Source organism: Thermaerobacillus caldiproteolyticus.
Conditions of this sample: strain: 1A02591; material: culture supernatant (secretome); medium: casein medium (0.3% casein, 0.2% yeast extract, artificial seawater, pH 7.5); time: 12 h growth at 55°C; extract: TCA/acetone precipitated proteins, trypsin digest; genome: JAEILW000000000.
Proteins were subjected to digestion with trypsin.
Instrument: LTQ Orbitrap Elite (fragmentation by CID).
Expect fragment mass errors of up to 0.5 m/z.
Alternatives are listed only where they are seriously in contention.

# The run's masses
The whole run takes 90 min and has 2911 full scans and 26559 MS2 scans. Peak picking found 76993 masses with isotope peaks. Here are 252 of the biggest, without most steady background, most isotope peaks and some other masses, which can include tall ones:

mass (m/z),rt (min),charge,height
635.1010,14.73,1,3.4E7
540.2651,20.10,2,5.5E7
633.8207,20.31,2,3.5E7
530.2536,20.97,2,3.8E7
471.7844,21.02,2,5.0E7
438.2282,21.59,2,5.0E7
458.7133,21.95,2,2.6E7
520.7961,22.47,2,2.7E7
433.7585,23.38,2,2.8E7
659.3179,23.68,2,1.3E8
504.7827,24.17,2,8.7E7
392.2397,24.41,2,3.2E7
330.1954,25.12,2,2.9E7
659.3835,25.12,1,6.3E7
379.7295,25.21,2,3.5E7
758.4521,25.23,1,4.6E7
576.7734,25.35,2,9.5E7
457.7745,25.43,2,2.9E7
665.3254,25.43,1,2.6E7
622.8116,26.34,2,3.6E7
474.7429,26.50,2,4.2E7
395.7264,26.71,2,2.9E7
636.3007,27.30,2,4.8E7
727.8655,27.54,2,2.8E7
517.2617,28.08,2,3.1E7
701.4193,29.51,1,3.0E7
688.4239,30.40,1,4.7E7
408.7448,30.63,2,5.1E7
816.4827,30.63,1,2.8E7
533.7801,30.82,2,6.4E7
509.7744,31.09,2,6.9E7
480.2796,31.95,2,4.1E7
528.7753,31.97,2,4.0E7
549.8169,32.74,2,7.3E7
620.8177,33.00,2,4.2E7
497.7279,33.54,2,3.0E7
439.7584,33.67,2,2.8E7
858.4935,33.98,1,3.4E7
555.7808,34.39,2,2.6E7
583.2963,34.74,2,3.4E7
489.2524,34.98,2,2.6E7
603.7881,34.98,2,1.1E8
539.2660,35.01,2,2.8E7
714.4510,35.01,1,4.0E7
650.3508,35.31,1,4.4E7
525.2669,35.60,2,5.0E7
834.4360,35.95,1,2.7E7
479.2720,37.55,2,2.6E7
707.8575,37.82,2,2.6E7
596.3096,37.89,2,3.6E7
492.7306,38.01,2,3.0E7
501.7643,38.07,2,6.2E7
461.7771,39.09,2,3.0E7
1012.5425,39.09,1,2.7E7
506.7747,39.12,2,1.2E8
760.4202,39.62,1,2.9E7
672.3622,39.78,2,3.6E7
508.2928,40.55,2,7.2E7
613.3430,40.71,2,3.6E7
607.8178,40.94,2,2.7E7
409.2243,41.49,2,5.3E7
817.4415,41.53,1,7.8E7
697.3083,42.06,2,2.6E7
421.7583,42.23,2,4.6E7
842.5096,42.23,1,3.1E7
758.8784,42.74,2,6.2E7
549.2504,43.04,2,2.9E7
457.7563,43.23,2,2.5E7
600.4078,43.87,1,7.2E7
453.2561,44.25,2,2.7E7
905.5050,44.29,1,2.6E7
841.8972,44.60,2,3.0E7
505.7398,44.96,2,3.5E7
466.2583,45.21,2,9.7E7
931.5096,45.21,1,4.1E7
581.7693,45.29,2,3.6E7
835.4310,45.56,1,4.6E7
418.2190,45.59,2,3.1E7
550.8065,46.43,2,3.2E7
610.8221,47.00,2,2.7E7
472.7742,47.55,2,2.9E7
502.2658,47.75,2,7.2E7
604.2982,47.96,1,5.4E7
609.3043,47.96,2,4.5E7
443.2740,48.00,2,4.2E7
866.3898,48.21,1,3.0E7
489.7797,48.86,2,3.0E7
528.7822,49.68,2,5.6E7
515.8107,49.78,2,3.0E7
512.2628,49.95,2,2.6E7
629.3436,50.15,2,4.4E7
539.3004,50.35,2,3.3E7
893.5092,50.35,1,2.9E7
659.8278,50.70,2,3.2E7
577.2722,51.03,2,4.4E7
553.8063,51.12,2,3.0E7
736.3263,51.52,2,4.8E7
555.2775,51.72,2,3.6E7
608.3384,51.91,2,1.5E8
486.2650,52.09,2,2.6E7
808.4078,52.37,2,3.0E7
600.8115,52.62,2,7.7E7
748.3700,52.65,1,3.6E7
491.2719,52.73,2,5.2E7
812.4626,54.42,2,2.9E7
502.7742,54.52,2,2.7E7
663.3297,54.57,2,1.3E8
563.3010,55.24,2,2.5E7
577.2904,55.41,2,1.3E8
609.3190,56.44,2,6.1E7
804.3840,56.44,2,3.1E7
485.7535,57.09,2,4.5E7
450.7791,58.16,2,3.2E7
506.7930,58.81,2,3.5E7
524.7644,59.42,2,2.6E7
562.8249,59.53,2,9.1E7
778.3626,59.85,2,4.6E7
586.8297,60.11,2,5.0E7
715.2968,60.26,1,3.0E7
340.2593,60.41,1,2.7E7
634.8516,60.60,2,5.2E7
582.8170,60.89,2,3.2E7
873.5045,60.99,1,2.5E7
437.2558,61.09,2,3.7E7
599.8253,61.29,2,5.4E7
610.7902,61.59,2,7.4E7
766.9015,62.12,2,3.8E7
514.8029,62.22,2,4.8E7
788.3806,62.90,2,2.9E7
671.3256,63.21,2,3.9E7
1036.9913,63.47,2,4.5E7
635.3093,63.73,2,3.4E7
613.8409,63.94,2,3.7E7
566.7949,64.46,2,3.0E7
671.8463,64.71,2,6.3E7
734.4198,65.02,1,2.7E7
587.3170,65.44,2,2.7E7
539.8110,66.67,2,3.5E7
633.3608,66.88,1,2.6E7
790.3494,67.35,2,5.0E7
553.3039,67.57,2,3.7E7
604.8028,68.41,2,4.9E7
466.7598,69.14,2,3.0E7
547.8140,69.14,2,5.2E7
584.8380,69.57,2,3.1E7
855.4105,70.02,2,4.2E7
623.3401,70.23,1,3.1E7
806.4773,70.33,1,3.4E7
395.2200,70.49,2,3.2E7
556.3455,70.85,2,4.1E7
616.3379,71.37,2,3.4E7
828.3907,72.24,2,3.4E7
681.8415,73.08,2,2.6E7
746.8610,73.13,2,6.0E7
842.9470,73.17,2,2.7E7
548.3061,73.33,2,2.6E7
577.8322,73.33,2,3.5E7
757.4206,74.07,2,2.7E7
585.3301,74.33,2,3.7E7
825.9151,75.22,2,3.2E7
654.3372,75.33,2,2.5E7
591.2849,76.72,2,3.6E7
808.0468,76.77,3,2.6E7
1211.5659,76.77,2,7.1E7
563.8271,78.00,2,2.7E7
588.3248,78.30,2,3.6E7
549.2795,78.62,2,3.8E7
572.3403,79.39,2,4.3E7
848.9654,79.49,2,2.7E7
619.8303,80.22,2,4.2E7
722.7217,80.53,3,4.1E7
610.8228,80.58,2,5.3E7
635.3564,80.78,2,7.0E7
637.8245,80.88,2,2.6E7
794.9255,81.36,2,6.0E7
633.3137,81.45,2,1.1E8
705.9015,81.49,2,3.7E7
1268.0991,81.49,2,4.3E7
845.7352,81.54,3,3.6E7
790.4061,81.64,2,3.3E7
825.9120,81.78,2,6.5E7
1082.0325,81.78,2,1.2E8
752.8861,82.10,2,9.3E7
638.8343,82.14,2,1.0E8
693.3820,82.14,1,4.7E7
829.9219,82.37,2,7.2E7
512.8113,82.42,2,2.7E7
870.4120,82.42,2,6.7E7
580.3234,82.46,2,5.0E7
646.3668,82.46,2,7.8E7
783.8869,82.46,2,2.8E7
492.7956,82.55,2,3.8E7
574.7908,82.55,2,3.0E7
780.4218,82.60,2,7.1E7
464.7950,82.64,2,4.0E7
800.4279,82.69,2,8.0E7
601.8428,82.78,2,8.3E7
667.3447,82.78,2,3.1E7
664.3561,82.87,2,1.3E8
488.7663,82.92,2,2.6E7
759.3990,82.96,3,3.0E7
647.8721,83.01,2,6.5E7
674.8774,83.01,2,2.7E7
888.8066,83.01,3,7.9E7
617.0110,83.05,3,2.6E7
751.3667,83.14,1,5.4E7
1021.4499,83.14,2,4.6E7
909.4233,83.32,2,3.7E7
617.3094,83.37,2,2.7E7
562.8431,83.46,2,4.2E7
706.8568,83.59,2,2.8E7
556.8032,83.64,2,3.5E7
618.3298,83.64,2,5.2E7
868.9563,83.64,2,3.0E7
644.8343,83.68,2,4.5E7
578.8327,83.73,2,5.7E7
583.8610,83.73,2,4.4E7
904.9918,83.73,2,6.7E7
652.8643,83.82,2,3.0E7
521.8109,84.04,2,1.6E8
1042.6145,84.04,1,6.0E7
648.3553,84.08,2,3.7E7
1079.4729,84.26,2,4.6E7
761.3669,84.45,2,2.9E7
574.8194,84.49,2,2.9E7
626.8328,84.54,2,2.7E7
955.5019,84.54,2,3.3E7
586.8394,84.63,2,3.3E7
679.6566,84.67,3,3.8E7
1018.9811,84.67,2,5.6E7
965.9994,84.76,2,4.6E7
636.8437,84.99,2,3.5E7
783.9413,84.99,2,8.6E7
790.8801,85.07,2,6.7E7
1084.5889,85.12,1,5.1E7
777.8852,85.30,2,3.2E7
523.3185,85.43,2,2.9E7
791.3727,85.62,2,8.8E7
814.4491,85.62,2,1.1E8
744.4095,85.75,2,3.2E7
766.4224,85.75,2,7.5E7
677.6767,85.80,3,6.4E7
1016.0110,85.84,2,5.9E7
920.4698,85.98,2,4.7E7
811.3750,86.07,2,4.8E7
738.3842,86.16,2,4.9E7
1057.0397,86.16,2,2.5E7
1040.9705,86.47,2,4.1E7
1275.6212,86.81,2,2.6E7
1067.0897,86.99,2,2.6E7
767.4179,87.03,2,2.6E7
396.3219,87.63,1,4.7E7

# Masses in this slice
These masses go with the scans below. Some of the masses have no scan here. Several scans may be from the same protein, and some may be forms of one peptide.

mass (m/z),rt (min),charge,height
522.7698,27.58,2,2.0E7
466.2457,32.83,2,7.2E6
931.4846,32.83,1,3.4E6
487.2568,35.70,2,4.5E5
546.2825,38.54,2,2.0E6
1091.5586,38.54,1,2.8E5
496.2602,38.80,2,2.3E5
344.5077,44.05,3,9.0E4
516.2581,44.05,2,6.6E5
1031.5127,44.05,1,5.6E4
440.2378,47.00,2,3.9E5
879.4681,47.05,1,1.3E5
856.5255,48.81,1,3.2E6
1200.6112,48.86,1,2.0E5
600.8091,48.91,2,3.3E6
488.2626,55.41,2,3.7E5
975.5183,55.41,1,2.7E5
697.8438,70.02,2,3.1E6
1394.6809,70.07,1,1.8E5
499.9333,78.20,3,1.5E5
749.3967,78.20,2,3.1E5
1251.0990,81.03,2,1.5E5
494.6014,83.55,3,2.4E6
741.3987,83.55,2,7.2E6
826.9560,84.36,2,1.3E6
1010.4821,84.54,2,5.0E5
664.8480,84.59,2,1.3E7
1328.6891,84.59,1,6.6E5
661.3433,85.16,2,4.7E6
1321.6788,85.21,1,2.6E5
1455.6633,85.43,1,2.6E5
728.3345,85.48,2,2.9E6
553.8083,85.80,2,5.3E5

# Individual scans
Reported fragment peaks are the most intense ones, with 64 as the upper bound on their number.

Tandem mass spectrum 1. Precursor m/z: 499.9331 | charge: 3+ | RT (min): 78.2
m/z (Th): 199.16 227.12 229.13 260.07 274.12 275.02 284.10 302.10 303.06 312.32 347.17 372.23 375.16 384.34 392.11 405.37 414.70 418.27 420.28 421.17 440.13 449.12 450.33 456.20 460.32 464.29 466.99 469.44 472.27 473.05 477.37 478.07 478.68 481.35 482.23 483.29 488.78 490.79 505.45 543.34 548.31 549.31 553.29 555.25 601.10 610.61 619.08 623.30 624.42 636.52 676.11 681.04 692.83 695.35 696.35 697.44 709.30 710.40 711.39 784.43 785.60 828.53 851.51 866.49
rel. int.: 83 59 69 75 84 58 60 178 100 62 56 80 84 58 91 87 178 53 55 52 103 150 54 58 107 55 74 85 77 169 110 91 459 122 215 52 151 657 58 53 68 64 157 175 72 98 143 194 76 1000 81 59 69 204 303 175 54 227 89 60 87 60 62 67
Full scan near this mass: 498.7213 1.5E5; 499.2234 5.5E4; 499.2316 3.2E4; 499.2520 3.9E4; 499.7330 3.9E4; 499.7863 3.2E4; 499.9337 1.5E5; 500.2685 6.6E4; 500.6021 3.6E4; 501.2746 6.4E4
Fragment annotation:
mz,ion
440.13,y3 +QHR
553.29,y4 +L
384.34,y6^2 +TI
449.12,y7^2 +E
505.45,y8^2 +I
555.25,y9^2 +V
619.08,y10^2 +Q
676.11,y11^2 +N
473.05,b8^2
Rank 1: M[Oxidation]NQVIETILQHR
Reliability: 0.90
From: FMN reductase (NADPH) (HNR31_002084, A0A7V9Z782, Thermaerobacillus caldiproteolyticus)

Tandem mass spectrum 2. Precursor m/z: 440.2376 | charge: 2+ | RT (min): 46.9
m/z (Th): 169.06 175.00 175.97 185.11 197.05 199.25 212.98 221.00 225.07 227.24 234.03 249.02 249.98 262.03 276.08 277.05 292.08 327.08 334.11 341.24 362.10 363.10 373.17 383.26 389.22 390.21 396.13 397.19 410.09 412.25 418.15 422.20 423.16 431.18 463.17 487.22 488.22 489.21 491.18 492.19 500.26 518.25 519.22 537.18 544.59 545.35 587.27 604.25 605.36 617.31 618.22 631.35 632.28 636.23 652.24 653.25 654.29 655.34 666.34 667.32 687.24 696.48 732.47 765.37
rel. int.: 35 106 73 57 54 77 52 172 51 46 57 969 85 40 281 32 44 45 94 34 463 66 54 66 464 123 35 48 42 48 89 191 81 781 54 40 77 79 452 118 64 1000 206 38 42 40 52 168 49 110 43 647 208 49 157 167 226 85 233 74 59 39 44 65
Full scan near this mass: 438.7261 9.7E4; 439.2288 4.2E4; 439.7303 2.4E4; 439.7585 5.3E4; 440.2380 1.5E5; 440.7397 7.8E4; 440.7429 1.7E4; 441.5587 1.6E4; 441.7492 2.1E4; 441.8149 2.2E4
Fragment annotation:
mz,ion
175.00,y1 +R
276.08,y2 +T
389.22,y3 +L
518.25,y4 +E
631.35,y5 +I
249.02,b2 +[Gln->pyro-Glu]-QH
362.10,b3 +I
491.18,b4 +E
604.25,b5 +L
500.26,y4-18
587.27,b5-17
687.24,b6-18
221.00,a2
334.11,a3
463.17,a4
431.18,precursor-18^2
363.10,b3 M+1
390.21,y3 M+1
492.19,b4 M+1
519.22,y4 M+1
605.36,b5 M+1
632.28,y5 M+1
Rank 1: [Gln->pyro-Glu]-QHIELTR
Reliability: 0.99
From: Tryptophan--tRNA ligase (trpS, A0A7V9Z6J0, Thermaerobacillus caldiproteolyticus)

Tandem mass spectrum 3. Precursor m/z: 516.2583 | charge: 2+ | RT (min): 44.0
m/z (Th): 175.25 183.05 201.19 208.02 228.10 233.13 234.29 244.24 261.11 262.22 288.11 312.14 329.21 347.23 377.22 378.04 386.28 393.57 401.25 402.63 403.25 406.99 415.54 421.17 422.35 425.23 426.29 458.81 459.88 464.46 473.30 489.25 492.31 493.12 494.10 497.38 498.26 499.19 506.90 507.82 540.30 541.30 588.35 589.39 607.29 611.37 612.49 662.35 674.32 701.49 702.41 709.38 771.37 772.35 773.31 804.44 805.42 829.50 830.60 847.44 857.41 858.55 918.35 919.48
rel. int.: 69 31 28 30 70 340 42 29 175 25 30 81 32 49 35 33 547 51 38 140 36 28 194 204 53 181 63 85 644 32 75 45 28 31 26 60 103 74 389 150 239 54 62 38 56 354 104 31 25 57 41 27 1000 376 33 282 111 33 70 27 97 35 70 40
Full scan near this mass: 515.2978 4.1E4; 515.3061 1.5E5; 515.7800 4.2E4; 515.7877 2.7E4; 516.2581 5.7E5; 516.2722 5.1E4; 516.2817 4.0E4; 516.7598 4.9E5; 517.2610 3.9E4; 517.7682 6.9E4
Fragment annotation:
mz,ion
175.25,y1 +R
312.14,y2 +H
425.23,y3 +L
540.30,y4 +D
611.37,y5 +A
771.37,y6 +C[Carbamidomethyl]
386.28,y6^2
918.35,y7 +F
459.88,y7^2
261.11,b2 +IF
421.17,b3 +C[Carbamidomethyl]
492.31,b4 +A
607.29,b5 +D
857.41,b7 +LH
403.25,b3-18
233.13,a2
506.90,precursor-18^2
422.35,b3 M+1
426.29,y3 M+1
541.30,y4 M+1
612.49,y5 M+1
772.35,y6 M+1
858.55,b7 M+1
919.48,y7 M+1
Rank 1: IFC[Carbamidomethyl]ADLHR
Reliability: 0.99
From: FMN reductase (NADPH) (HNR31_002084, A0A7V9Z782, Thermaerobacillus caldiproteolyticus)

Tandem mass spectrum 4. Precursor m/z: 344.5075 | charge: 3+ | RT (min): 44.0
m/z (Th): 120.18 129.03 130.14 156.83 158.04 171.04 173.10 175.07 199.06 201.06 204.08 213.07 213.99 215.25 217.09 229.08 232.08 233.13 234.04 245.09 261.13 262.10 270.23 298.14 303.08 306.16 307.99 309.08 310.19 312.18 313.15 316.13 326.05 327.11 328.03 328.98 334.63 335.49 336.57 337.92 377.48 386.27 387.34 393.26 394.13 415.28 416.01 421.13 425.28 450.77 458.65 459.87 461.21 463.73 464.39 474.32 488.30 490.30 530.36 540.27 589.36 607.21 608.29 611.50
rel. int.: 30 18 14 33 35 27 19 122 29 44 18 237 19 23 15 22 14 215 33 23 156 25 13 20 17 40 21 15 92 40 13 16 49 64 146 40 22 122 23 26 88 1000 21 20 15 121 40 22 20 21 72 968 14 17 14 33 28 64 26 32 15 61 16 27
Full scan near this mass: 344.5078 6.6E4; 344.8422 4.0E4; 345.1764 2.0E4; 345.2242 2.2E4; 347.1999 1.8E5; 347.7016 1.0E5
Same neutral mass as scan 3, in a different charge state and at about the same time. The peaks in common include that scan's b2, b3, b5, y1, y2, y4, y6^2 and y7^2.
Fragment annotation:
mz,ion
175.07,y1 +R
312.18,y2 +H
213.07,y3^2 +L
540.27,y4 +D
306.16,y5^2 +A
386.27,y6^2 +C[Carbamidomethyl]
459.87,y7^2 +F
261.13,b2 +IF
421.13,b3 +C[Carbamidomethyl]
607.21,b5 +AD
233.13,a2
393.26,a3
377.48,y6-18^2 or y6-17^2
120.18,immonium F
608.29,b5 M+1
Rank 1: IFC[Carbamidomethyl]ADLHR
Reliability: 0.99
From: FMN reductase (NADPH) (HNR31_002084, A0A7V9Z782, Thermaerobacillus caldiproteolyticus)

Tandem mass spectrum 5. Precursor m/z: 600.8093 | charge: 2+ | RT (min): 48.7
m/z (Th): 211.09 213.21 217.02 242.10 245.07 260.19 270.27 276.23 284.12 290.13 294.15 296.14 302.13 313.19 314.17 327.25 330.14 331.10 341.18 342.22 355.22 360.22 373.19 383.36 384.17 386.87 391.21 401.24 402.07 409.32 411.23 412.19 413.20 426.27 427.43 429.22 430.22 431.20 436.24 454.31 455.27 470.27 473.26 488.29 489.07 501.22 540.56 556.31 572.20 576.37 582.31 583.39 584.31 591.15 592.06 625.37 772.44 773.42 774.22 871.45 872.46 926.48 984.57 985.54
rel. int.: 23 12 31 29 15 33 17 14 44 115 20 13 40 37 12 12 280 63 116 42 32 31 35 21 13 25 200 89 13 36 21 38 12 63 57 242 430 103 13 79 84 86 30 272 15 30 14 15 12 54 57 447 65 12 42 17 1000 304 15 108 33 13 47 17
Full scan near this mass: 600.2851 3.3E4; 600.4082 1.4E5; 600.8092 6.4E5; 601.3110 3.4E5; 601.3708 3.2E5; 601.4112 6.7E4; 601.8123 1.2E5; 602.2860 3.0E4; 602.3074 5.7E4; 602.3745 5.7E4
Fragment annotation:
mz,ion
576.37,y5
772.44,y7 +PV
386.87,y7^2
871.45,y8 +V
984.57,y9 +I
217.02,b2 +TD
330.14,b3 +I
429.22,b4 +V
625.37,b6 +PV
926.48,b9 +GED
373.19,y3-17
501.22,y4-18
411.23,b4-18
412.19,b4-17
302.13,a3
401.24,a4
413.20,b4-17 M+1
773.42,y7 M+1
872.46,y8 M+1
985.54,y9 M+1
Rank 1: TDIVPVGEDQK
Reliability: 0.99
From: Tryptophan--tRNA ligase (trpS, A0A7V9Z6J0, Thermaerobacillus caldiproteolyticus)

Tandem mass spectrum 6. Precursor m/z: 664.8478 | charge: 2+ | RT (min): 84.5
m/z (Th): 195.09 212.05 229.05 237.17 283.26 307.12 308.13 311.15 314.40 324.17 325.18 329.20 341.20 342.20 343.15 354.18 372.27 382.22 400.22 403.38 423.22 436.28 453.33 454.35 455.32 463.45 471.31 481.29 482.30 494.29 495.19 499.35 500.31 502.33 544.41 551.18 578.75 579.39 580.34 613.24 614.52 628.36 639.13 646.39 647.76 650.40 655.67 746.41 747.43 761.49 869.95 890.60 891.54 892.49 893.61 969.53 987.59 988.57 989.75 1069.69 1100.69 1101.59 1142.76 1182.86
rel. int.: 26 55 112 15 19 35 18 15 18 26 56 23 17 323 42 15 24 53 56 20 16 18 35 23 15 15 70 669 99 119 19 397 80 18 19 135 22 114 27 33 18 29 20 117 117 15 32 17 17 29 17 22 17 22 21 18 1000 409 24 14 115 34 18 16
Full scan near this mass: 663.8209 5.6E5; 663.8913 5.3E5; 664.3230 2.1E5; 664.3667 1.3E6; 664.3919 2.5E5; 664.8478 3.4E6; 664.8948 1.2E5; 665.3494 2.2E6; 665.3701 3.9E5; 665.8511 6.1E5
Fragment annotation:
mz,ion
761.49,y6
890.60,y7 +E
987.59,y8 +P
494.29,y8^2
1100.69,y9 +L
229.05,b2 +NN
342.20,b3 +L
212.05,b2-17
324.17,b3-18
325.18,b3-17
551.18,y9^2 or b5-17
988.57,y8 M+1
1101.59,y9 M+1
Rank 1: NNLPEVC[Carbamidomethyl]ELLK
Reliability: 0.98
From: FMN reductase (NADPH) (HNR31_002084, A0A7V9Z782, Thermaerobacillus caldiproteolyticus)

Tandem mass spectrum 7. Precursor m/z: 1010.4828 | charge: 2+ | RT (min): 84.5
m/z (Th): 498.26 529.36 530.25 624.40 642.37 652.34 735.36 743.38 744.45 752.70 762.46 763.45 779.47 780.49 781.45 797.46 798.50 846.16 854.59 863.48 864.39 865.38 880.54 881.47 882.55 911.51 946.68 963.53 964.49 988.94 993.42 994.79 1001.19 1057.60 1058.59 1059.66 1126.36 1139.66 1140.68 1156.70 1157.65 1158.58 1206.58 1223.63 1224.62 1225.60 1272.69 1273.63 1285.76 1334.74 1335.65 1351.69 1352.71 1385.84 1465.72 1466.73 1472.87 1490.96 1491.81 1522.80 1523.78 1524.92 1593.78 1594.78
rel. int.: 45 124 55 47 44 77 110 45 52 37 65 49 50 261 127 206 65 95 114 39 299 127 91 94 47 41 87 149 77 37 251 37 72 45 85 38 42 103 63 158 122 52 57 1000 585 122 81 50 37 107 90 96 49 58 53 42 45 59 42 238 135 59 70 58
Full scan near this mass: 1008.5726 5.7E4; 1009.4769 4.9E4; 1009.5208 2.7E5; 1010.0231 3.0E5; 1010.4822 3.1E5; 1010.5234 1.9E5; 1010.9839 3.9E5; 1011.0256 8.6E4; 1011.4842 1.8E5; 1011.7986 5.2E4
Fragment annotation:
mz,ion
735.36,y6
864.39,y7 +E
963.53,y8 +V
1223.63,y10 +PY
1351.69,y11 +Q
1465.72,y12 +N
1522.80,y13 +G
1593.78,y14 +A
498.26,b5
797.46,b8 +GNQ
1057.60,b10 +PY
1156.70,b11 +V
1285.76,b12 +E
1206.58,y10-17
1334.74,y11-17
652.34,b7-17
779.47,b8-18
780.49,b8-17
1139.66,b11-17
781.45,b8-17 M+1
798.50,b8 M+1
865.38,y7 M+1
964.49,y8 M+1
1140.68,b11-17 M+1
1157.65,b11 M+1
1224.62,y10 M+1
1335.65,y11-17 M+1
1352.71,y11 M+1
1466.73,y12 M+1
1523.78,y13 M+1
1594.78,y14 M+1
Rank 1: LAELAGNQPYVENNGHFF
Reliability: 0.99
From: FMN reductase (NADPH) (HNR31_002084, A0A7V9Z782, Thermaerobacillus caldiproteolyticus)

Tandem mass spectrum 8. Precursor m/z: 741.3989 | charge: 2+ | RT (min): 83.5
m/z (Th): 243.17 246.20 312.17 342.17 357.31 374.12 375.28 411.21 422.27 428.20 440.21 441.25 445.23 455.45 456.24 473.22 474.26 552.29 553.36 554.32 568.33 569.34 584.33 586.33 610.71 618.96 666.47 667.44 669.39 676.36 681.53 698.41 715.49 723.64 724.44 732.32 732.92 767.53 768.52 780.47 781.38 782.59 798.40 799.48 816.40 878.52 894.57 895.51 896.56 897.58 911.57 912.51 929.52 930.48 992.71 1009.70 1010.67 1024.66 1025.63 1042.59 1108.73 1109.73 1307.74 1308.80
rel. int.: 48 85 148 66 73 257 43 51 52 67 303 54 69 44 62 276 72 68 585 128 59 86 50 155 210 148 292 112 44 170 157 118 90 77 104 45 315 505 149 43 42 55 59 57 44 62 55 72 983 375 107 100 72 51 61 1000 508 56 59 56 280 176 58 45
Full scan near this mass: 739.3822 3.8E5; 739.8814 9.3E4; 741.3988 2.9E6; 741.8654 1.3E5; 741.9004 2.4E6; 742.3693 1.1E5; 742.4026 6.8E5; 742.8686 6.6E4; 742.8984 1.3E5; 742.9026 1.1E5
Relative to scan 1, the neutral mass is about 15.99 Da lighter. The peaks in common include that scan's y3, y4, y10^2 and y11^2.
Fragment annotation:
mz,ion
312.17,y2 +HR
440.21,y3 +Q
553.36,y4 +L
666.47,y5 +I
767.53,y6 +T
896.56,y7 +E
1009.70,y8 +I
1108.73,y9 +V
618.96,y10^2 +Q
676.36,y11^2 +N
246.20,b2 +MN
374.12,b3 +Q
473.22,b4 +V
586.33,b5 +I
715.49,b6 +E
816.40,b7 +T
929.52,b8 +I
1042.59,b9 +L
1307.74,b11 +QH
422.27,y3-18
878.52,y7-18
456.24,b4-17
568.33,b5-18
569.34,b5-17
698.41,b6-17
798.40,b7-18
911.57,b8-18
1024.66,b9-18
1025.63,b9-17
445.23,a4
375.28,b3 M+1
441.25,y3 M+1
474.26,b4 M+1
554.32,y4 M+1
667.44,y5 M+1
768.52,y6 M+1
897.58,y7 M+1
930.48,b8 M+1
1010.67,y8 M+1
1109.73,y9 M+1
1308.80,b11 M+1
Rank 1: MNQVIETILQHR
Reliability: 0.99
From: FMN reductase (NADPH) (HNR31_002084, A0A7V9Z782, Thermaerobacillus caldiproteolyticus)

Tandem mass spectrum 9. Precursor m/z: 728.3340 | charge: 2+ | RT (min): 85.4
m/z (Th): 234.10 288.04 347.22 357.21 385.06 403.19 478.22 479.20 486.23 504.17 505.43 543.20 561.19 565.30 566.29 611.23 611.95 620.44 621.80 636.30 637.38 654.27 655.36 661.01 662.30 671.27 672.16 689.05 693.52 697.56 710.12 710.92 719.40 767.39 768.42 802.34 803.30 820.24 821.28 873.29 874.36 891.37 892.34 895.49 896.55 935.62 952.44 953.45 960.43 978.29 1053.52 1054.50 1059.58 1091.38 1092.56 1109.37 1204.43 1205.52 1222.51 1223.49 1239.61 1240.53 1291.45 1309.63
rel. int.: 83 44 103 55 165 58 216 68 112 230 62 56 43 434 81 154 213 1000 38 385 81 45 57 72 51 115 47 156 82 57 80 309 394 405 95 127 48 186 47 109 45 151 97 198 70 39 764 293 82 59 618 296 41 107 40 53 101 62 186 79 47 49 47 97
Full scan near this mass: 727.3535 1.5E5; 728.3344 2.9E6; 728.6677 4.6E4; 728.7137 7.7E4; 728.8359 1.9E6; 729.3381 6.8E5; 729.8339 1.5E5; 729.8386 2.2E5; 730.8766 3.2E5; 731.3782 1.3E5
Fragment annotation:
mz,ion
234.10,y2 +SK
347.22,y3 +L
478.22,y4 +M
565.30,y5 +S
636.30,y6 +A
767.39,y7 +M
895.49,y8 +Q
952.44,y9 +G
1053.52,y10 +T
1239.61,y11 +W
620.44,y11^2
403.19,b3 +DTW
504.17,b4 +T
561.19,b5 +G
820.24,b7 +QM
891.37,b8 +A
978.29,b9 +S
1109.37,b10 +M
1222.51,b11 +L
1309.63,b12 +S
611.23,y11-18^2
385.06,b3-18
486.23,b4-18
543.20,b5-18
671.27,b6-18
802.34,b7-18
873.29,b8-18
960.43,b9-18
1091.38,b10-18
1204.43,b11-18
1291.45,b12-18
719.40,precursor-18^2
479.20,y4 M+1
566.29,y5 M+1
637.38,y6 M+1
768.42,y7 M+1
821.28,b7 M+1
892.34,b8 M+1
896.55,y8 M+1
953.45,y9 M+1
1054.50,y10 M+1
1092.56,b10-18 M+1
1223.49,b11 M+1
Rank 1: DTWTGQMASMLSK
Reliability: 0.99
From: FMN reductase (NADPH) (HNR31_002084, A0A7V9Z782, Thermaerobacillus caldiproteolyticus)

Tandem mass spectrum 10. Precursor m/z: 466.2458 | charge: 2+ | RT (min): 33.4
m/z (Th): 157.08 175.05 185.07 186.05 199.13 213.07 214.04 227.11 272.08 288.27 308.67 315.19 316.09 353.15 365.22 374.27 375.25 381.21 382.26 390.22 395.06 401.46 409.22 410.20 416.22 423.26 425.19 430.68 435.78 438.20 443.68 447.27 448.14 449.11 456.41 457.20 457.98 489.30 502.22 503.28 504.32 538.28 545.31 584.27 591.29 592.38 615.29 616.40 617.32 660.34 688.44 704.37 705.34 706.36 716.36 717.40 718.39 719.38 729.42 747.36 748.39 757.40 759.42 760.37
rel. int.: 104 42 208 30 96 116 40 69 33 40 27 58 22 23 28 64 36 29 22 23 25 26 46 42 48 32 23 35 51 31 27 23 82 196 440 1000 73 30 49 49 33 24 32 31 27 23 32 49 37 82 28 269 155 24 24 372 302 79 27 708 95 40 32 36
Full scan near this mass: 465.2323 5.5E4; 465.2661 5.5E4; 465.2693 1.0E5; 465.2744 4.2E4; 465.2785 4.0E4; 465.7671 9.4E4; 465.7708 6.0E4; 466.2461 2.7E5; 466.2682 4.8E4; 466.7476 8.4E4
Fragment annotation:
mz,ion
175.05,y1 +R
288.27,y2 +I
416.22,y3 +Q
545.31,y4 +E
660.34,y5 +D
747.36,y6 +S
185.07,b2 +AL
272.08,b3 +S
757.40,b7
157.08,a2 or y1-18
457.20,precursor-18^2
748.39,y6 M+1
Rank 1: ALSDEQIR
Reliability: 0.99
From: FMN reductase (NADPH) (HNR31_002084, A0A7V9Z782, Thermaerobacillus caldiproteolyticus)

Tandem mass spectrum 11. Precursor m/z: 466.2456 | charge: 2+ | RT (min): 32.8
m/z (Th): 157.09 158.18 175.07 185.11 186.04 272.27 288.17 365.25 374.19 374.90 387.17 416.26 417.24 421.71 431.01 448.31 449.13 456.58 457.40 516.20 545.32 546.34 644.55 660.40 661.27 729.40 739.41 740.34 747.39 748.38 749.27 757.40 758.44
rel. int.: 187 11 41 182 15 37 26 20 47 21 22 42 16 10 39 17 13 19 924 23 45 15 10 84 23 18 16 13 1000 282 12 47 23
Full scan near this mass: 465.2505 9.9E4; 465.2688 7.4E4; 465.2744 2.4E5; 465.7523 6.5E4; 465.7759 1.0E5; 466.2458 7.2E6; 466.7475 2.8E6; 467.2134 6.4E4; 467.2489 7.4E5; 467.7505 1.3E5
Same precursor as scan 10. Shared peaks include scan 10's b3, b7, y1, y2, y3, y4, y5 and y6.
Fragment annotation:
mz,ion
175.07,y1 +R
288.17,y2 +I
416.26,y3 +Q
545.32,y4 +E
660.40,y5 +D
747.39,y6 +S
374.19,y6^2
431.01,y7^2 +L
185.11,b2 +AL
272.27,b3 +S
387.17,b4 +D
516.20,b5 +E
757.40,b7 +QI
739.41,b7-18
157.09,a2 or y1-18
457.40,precursor-18^2
417.24,y3 M+1
546.34,y4 M+1
661.27,y5 M+1
748.38,y6 M+1
758.44,b7 M+1
Rank 1: ALSDEQIR
Reliability: 0.99
From: FMN reductase (NADPH) (HNR31_002084, A0A7V9Z782, Thermaerobacillus caldiproteolyticus)

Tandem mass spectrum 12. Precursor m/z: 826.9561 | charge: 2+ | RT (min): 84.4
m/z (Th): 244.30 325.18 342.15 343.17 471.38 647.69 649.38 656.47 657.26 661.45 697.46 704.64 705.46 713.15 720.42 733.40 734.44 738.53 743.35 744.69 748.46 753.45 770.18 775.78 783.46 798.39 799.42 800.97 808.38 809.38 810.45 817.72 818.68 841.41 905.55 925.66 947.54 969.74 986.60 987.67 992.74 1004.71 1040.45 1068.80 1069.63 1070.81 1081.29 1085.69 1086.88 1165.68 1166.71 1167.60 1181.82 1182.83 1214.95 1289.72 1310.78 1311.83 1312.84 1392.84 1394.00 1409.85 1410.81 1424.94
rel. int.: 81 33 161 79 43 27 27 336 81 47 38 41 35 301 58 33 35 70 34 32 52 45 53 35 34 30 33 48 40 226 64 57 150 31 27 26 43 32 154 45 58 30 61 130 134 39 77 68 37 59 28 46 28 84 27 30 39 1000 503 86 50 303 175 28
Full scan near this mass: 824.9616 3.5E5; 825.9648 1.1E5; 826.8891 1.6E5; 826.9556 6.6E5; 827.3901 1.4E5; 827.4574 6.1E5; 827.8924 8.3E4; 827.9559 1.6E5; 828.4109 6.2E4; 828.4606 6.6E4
Compared with scan 6, the neutral mass is about 324.22 Da heavier. The peaks in common include scan 6's b3. Moved by the same mass, divided by the ion's charge: that scan's y6 to 1085.69 (y9 here), y8 to 1311.83 (y11 here), y8^2 to 656.47 (y11^2 here), y9 to 1424.94 (y12 here).
Fragment annotation:
mz,ion
244.30,y2 +PK
471.38,y4 +KV
697.46,y6 +LL
986.60,y8 +C[Carbamidomethyl]E
1085.69,y9 +V
1311.83,y11 +PE
656.47,y11^2
1424.94,y12 +L
713.15,y12^2
770.18,y13^2 +N
342.15,b3 +NNL
1069.63,b9
1182.83,b10 +L
1310.78,b11 +K
1409.85,b12 +V
1068.80,y9-17
325.18,b3-17
649.38,b6-18
809.38,b7-18
1165.68,b10-17
1392.84,b12-17
799.42,a7
987.67,y8 M+1
1070.81,b9 M+1
1086.88,y9 M+1
1166.71,b10-17 M+1
1312.84,y11 M+1
1394.00,b12-17 M+1
1410.81,b12 M+1
Rank 1: NNLPEVC[Carbamidomethyl]ELLKVPK
Reliability: 0.99
From: FMN reductase (NADPH) (HNR31_002084, A0A7V9Z782, Thermaerobacillus caldiproteolyticus)

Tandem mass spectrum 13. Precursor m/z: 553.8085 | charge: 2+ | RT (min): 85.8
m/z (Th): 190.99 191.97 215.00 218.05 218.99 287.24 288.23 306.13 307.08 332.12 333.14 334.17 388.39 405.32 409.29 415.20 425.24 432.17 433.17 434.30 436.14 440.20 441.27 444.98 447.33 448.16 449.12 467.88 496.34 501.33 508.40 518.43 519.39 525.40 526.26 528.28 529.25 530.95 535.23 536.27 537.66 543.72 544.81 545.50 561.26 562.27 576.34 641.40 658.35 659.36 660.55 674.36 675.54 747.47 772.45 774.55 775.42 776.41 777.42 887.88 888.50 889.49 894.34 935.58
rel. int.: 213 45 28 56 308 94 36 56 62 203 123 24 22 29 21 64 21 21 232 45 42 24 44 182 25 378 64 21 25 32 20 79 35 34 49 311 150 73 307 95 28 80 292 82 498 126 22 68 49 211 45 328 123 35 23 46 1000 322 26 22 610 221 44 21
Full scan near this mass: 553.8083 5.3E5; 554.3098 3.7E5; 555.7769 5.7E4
Fragment annotation:
mz,ion
218.05,y2 +AK
333.14,y3 +D
448.16,y4 +D
561.26,y5 +L
674.36,y6 +L
775.42,y7 +T
888.50,y8 +I
444.98,y8^2
218.99,b2 +AF
332.12,b3 +I
433.17,b4 +T
659.36,b6 +LL
415.20,b4-18
528.28,b5-18
641.40,b6-18
190.99,a2
544.81,precursor-18^2
434.30,b4 M+1
449.12,y4 M+1
562.27,y5 M+1
660.55,b6 M+1
675.54,y6 M+1
776.41,y7 M+1
Rank 1: AFITLLDDAK
Reliability: 0.99
From: Tryptophan--tRNA ligase (trpS, A0A7V9Z6J0, Thermaerobacillus caldiproteolyticus)

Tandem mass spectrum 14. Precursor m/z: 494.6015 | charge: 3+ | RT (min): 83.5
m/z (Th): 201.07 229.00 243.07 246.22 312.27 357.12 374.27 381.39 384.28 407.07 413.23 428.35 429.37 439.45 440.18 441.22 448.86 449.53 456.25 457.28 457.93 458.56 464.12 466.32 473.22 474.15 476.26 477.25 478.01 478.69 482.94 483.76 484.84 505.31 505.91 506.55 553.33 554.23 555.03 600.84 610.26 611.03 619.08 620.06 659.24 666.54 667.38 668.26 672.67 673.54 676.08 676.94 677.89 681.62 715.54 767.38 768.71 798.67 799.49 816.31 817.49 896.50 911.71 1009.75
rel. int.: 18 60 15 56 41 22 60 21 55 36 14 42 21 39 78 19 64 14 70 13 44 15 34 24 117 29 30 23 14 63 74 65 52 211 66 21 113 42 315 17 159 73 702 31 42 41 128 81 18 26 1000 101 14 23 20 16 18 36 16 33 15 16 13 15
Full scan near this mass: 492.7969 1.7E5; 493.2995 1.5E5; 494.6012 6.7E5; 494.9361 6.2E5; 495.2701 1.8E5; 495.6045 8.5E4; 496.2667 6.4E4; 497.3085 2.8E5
The same neutral mass as scan 8, at another charge and at about the same time. Shared peaks include that scan's b7, y2, y3, y4, y5, y7, y10^2 and y11^2.
Fragment annotation:
mz,ion
312.27,y2 +HR
440.18,y3 +Q
553.33,y4 +L
666.54,y5 +I
384.28,y6^2 +T
896.50,y7 +E
448.86,y7^2
505.31,y8^2 +I
555.03,y9^2 +V
619.08,y10^2 +Q
676.08,y11^2 +N
246.22,b2 +MN
374.27,b3 +Q
473.22,b4 +V
715.54,b6 +IE
816.31,b7 +T
357.12,b3-17
610.26,y10-18^2 or y10-17^2
441.22,y3 M+1
474.15,b4 M+1
554.23,y4 M+1
817.49,b7 M+1
Rank 1: MNQVIETILQHR
Reliability: 0.99
From: FMN reductase (NADPH) (HNR31_002084, A0A7V9Z782, Thermaerobacillus caldiproteolyticus)

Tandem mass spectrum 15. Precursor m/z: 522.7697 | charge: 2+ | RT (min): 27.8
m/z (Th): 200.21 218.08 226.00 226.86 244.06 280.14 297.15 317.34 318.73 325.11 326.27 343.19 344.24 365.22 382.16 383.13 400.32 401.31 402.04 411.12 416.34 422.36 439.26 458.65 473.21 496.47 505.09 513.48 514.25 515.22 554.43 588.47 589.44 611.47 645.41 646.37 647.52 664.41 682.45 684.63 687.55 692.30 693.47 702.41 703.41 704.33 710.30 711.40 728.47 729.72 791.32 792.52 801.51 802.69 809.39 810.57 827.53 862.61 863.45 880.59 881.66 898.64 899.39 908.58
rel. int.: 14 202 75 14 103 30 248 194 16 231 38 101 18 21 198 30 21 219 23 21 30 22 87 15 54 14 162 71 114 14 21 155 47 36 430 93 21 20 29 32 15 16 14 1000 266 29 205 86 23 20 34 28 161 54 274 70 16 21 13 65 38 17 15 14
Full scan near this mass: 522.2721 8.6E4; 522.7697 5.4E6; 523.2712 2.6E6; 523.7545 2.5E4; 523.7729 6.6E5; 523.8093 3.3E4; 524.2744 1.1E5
Fragment annotation: no assignments
Rank 1: not identified

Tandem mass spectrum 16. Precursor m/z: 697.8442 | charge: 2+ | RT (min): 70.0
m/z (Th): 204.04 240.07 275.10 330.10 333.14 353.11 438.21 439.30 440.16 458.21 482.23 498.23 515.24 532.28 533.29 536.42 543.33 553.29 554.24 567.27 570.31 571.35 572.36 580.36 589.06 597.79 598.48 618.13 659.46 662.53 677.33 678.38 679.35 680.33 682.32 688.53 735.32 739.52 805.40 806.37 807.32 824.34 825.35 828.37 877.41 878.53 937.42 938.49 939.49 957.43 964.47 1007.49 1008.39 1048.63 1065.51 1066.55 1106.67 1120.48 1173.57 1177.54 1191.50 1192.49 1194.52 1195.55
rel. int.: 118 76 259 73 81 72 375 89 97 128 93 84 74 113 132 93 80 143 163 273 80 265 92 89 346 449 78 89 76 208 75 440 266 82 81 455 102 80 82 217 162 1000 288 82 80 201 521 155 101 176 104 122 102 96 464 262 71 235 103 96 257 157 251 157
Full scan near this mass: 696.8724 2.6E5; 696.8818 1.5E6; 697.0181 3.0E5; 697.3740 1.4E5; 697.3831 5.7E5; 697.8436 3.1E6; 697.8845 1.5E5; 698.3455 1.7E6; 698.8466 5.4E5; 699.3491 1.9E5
Fragment annotation:
mz,ion
204.04,y2 +GK
275.10,y3 +A
438.21,y4 +Y
567.27,y5 +E
824.34,y7 +EQ
937.42,y8 +L
1065.51,y9 +Q
533.29,y9^2
1194.52,y10 +E
597.79,y10^2
330.10,b3 +SIE
458.21,b4 +Q
571.35,b5 +L
828.37,b7 +EQ
957.43,b8 +E
1120.48,b9 +Y
1191.50,b10 +A
677.33,y6-18
806.37,y7-18
1177.54,y10-17
440.16,b4-18
553.29,b5-18
554.24,b5-17
682.32,b6-18
1173.57,b10-18
543.33,a5
688.53,precursor-18^2
439.30,y4 M+1
572.36,b5 M+1
825.35,y7 M+1
938.49,y8 M+1
1066.55,y9 M+1
1192.49,b10 M+1
1195.55,y10 M+1
Rank 1: SIEQLEQEYAGK
Reliability: 0.99
From: Tryptophan--tRNA ligase (trpS, A0A7V9Z6J0, Thermaerobacillus caldiproteolyticus)

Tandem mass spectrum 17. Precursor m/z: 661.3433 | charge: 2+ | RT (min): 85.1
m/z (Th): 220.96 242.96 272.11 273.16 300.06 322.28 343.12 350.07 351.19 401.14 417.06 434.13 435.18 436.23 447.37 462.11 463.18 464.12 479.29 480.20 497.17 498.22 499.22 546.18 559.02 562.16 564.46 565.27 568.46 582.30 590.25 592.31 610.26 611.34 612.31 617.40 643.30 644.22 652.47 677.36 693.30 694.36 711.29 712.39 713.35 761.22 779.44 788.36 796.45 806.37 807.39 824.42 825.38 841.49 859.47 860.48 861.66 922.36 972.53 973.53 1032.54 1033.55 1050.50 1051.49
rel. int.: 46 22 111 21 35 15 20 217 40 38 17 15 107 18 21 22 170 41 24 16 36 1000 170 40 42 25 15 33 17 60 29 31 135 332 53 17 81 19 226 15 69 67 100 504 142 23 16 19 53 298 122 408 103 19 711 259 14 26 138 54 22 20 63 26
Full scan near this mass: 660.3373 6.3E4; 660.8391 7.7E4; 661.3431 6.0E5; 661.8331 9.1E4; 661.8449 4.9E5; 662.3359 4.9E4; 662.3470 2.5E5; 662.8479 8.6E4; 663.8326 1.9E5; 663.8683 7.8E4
Fragment annotation:
mz,ion
272.11,y2 +PR
401.14,y3 +E
498.22,y4 +P
611.34,y5 +L
712.39,y6 +T
859.47,y7 +F
972.53,y8 +I
220.96,b2 +YG
350.07,b3 +E
463.18,b4 +I
610.26,b5 +F
711.29,b6 +T
824.42,b7 +L
1050.50,b9 +PE
592.31,b5-18
693.30,b6-18
806.37,b7-18
1032.54,b9-18
435.18,a4
582.30,a5
796.45,a7
652.47,precursor-18^2
351.19,b3 M+1
464.12,b4 M+1
499.22,y4 M+1
612.31,y5 M+1
713.35,y6 M+1
807.39,b7-18 M+1
825.38,b7 M+1
860.48,y7 M+1
973.53,y8 M+1
1051.49,b9 M+1
Rank 1: YGEIFTLPEPR
Reliability: 0.99
From: Tryptophan--tRNA ligase (trpS, A0A7V9Z6J0, Thermaerobacillus caldiproteolyticus)

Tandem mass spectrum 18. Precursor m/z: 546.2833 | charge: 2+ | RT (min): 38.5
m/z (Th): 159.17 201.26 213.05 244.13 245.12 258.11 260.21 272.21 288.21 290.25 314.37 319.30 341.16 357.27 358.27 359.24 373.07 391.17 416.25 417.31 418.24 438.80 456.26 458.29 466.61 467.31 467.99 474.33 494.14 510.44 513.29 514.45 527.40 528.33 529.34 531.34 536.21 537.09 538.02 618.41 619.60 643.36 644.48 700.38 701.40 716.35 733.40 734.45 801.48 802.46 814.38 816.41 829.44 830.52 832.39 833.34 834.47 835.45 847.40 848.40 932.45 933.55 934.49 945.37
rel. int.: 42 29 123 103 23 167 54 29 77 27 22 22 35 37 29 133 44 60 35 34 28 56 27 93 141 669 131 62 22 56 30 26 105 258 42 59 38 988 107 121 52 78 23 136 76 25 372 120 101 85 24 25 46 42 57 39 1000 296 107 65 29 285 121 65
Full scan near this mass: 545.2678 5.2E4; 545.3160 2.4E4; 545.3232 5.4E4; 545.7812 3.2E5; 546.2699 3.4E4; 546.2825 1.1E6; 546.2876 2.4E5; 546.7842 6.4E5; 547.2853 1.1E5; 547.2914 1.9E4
Fragment annotation:
mz,ion
260.21,y2 +IK
416.25,y4 +GV
531.34,y5 +D
618.41,y6 +S
733.40,y7 +D
834.47,y8 +T
933.55,y9 +V
467.31,y9^2
159.17,b2 +SA
258.11,b3 +V
474.33,b5 +TD
832.39,b9
513.29,y5-18
816.41,y8-18
458.29,y9-18^2
456.26,b5-18
814.38,b9-18
359.24,b4 or y3
537.09,precursor-18^2
619.60,y6 M+1
734.45,y7 M+1
833.34,b9 M+1
835.45,y8 M+1
934.49,y9 M+1
Rank 1: SAVTDSDGVIK
Reliability: 0.99
From: Tryptophan--tRNA ligase (trpS, A0A7V9Z6J0, Thermaerobacillus caldiproteolyticus)

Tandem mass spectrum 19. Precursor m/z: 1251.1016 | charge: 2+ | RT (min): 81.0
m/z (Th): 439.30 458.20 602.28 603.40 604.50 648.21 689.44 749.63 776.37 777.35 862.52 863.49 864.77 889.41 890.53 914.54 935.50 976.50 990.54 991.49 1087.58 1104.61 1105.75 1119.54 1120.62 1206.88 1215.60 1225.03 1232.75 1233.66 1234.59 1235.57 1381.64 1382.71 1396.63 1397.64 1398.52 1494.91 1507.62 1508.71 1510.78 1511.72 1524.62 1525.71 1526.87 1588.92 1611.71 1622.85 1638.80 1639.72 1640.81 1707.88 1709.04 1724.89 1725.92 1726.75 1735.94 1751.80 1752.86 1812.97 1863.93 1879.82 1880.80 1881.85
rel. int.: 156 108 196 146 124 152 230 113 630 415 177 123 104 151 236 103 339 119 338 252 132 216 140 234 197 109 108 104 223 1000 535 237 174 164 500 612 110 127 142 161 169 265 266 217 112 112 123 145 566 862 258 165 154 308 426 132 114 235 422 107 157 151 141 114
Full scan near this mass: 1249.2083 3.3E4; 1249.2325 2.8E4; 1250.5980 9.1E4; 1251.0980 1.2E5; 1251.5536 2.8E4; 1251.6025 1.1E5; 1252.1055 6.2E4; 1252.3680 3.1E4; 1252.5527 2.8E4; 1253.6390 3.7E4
Fragment annotation:
mz,ion
439.30,y3 +YEK
602.28,y4 +Y
689.44,y5 +S
776.37,y6 +S
889.41,y7 +I
990.54,y8 +T
1119.54,y9 +E
1233.66,y10 +N
1396.63,y11 +Y
1524.62,y12 +Q
1638.80,y13 +N
1751.80,y14 +L
1879.82,y15 +Q
458.20,b4
862.52,b7 +YQL
976.50,b8 +N
1104.61,b9 +Q
1381.64,b11 +YN
1510.78,b12 +E
1611.71,b13 +T
1724.89,b14 +I
1215.60,y10-18
1087.58,b9-17
1707.88,b14-17
863.49,b7 M+1
991.49,y8 M+1
1105.75,b9 M+1
1120.62,y9 M+1
1234.59,y10 M+1
1382.71,b11 M+1
1525.71,y12 M+1
1709.04,b14-17 M+1
1880.80,y15 M+1
Rank 1: SKLEYQLNQYNETISSYYEK selected as M+1
Reliability: 0.95
From: FMN reductase (NADPH) (HNR31_002084, A0A7V9Z782, Thermaerobacillus caldiproteolyticus)

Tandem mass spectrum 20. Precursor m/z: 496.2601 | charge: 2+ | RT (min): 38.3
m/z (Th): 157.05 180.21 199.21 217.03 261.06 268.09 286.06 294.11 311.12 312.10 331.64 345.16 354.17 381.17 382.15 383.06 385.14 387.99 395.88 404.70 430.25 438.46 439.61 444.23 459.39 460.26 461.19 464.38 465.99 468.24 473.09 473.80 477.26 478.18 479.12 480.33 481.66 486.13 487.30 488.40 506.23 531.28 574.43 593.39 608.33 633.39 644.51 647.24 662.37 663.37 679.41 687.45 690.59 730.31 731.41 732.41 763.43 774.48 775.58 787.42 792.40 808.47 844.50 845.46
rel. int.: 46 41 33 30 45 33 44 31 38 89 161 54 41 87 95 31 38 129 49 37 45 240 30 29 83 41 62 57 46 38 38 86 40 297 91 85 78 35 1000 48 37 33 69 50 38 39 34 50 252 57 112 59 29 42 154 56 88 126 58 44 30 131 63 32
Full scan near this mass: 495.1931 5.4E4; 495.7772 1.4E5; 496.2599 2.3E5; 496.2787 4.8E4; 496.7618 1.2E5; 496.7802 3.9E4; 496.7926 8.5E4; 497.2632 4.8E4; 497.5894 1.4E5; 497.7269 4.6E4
Fragment annotation:
mz,ion
345.16,y3 +PTK
531.28,y5 +AD
644.51,y6 +L
731.41,y7 +S
261.06,b2 +IM[Oxidation]
461.19,b4 +SL
647.24,b6 +AD
487.30,precursor-18^2
732.41,y7 M+1
Rank 1: IM[Oxidation]SLADPTK
Reliability: 0.99
From: Tryptophan--tRNA ligase (trpS, A0A7V9Z6J0, Thermaerobacillus caldiproteolyticus)

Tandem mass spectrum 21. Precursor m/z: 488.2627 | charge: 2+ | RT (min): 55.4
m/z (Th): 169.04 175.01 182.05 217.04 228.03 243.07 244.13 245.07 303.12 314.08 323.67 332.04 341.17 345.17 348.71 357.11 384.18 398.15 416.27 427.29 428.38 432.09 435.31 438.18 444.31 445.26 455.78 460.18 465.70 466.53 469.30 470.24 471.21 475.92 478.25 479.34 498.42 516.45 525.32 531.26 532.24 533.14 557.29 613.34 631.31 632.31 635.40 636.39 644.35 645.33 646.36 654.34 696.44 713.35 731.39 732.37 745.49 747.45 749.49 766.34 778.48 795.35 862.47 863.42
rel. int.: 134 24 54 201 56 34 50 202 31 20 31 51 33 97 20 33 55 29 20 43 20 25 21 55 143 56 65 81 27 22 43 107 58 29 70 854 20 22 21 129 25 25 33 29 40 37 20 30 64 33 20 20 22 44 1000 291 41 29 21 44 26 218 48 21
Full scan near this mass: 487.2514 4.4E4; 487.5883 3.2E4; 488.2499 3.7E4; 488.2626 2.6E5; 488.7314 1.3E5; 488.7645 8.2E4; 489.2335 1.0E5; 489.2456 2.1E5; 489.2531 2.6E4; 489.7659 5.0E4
Compared with scan 20, the neutral mass is about 15.99 Da lighter. The peaks in common include that scan's y3, y5, y6 and y7. Shifted by that mass: scan 20's b2 to 245.07, b4 to 445.26, b6 to 631.31.
Fragment annotation:
mz,ion
345.17,y3 +PTK
460.18,y4 +D
531.26,y5 +A
644.35,y6 +L
731.39,y7 +S
862.47,y8 +M
245.07,b2 +IM
445.26,b4 +SL
631.31,b6 +AD
713.35,y7-18
427.29,b4-18
613.34,b6-18
217.04,a2
479.34,precursor-18^2
532.24,y5 M+1
645.33,y6 M+1
732.37,y7 M+1
863.42,y8 M+1
Rank 1: IMSLADPTK
Reliability: 0.98
From: Tryptophan--tRNA ligase (trpS, A0A7V9Z6J0, Thermaerobacillus caldiproteolyticus)

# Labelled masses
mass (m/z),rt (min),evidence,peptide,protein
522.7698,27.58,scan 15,no label,-
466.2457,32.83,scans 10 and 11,ALSDEQIR,FMN reductase (NADPH) (A0A7V9Z782)
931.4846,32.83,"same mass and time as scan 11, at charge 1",ALSDEQIR,FMN reductase (NADPH) (A0A7V9Z782)
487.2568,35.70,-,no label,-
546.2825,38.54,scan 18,SAVTDSDGVIK,trpS
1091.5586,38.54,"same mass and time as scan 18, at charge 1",SAVTDSDGVIK,trpS
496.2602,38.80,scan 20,IM[Oxidation]SLADPTK,trpS
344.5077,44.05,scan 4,IFC[Carbamidomethyl]ADLHR,FMN reductase (NADPH) (A0A7V9Z782)
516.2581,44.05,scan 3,IFC[Carbamidomethyl]ADLHR,FMN reductase (NADPH) (A0A7V9Z782)
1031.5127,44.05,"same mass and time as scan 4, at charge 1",IFC[Carbamidomethyl]ADLHR,FMN reductase (NADPH) (A0A7V9Z782)
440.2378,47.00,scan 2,[Gln->pyro-Glu]-QHIELTR,trpS
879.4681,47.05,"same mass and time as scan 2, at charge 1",[Gln->pyro-Glu]-QHIELTR,trpS
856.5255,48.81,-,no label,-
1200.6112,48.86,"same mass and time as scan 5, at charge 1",TDIVPVGEDQK,trpS
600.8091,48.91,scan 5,TDIVPVGEDQK,trpS
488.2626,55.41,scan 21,IMSLADPTK,trpS
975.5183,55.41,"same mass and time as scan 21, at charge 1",IMSLADPTK,trpS
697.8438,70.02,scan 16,SIEQLEQEYAGK,trpS
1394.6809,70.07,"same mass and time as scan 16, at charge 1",SIEQLEQEYAGK,trpS
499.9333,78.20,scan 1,M[Oxidation]NQVIETILQHR,FMN reductase (NADPH) (A0A7V9Z782)
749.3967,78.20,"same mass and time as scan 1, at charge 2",M[Oxidation]NQVIETILQHR,FMN reductase (NADPH) (A0A7V9Z782)
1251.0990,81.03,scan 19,SKLEYQLNQYNETISSYYEK selected as M+1,FMN reductase (NADPH) (A0A7V9Z782)
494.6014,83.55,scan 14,MNQVIETILQHR,FMN reductase (NADPH) (A0A7V9Z782)
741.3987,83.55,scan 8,MNQVIETILQHR,FMN reductase (NADPH) (A0A7V9Z782)
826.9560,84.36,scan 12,NNLPEVC[Carbamidomethyl]ELLKVPK,FMN reductase (NADPH) (A0A7V9Z782)
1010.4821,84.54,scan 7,LAELAGNQPYVENNGHFF,FMN reductase (NADPH) (A0A7V9Z782)
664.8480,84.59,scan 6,NNLPEVC[Carbamidomethyl]ELLK,FMN reductase (NADPH) (A0A7V9Z782)
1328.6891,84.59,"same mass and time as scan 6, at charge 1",NNLPEVC[Carbamidomethyl]ELLK,FMN reductase (NADPH) (A0A7V9Z782)
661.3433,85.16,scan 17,YGEIFTLPEPR,trpS
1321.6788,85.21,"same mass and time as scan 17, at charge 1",YGEIFTLPEPR,trpS
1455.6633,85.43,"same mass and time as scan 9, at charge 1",DTWTGQMASMLSK,FMN reductase (NADPH) (A0A7V9Z782)
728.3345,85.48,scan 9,DTWTGQMASMLSK,FMN reductase (NADPH) (A0A7V9Z782)
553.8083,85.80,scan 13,AFITLLDDAK,trpS

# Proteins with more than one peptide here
- Scans 1, 3, 4, 6, 7, 8, 9, 10, 11, 12, 14 and 19: 8 peptides of FMN reductase (NADPH) (HNR31_002084, A0A7V9Z782, Thermaerobacillus caldiproteolyticus). These scans cover residues 1-12, 21-28, 60-85, 140-153, 192-211 and 219-231 of its 249 residues.
- Scans 2, 5, 13, 16, 17, 18, 20 and 21: 7 peptides of Tryptophan--tRNA ligase (trpS, A0A7V9Z6J0, Thermaerobacillus caldiproteolyticus). These scans cover residues 138-155, 165-175, 183-191, 202-211, 219-229 and 252-263 of its 329 residues.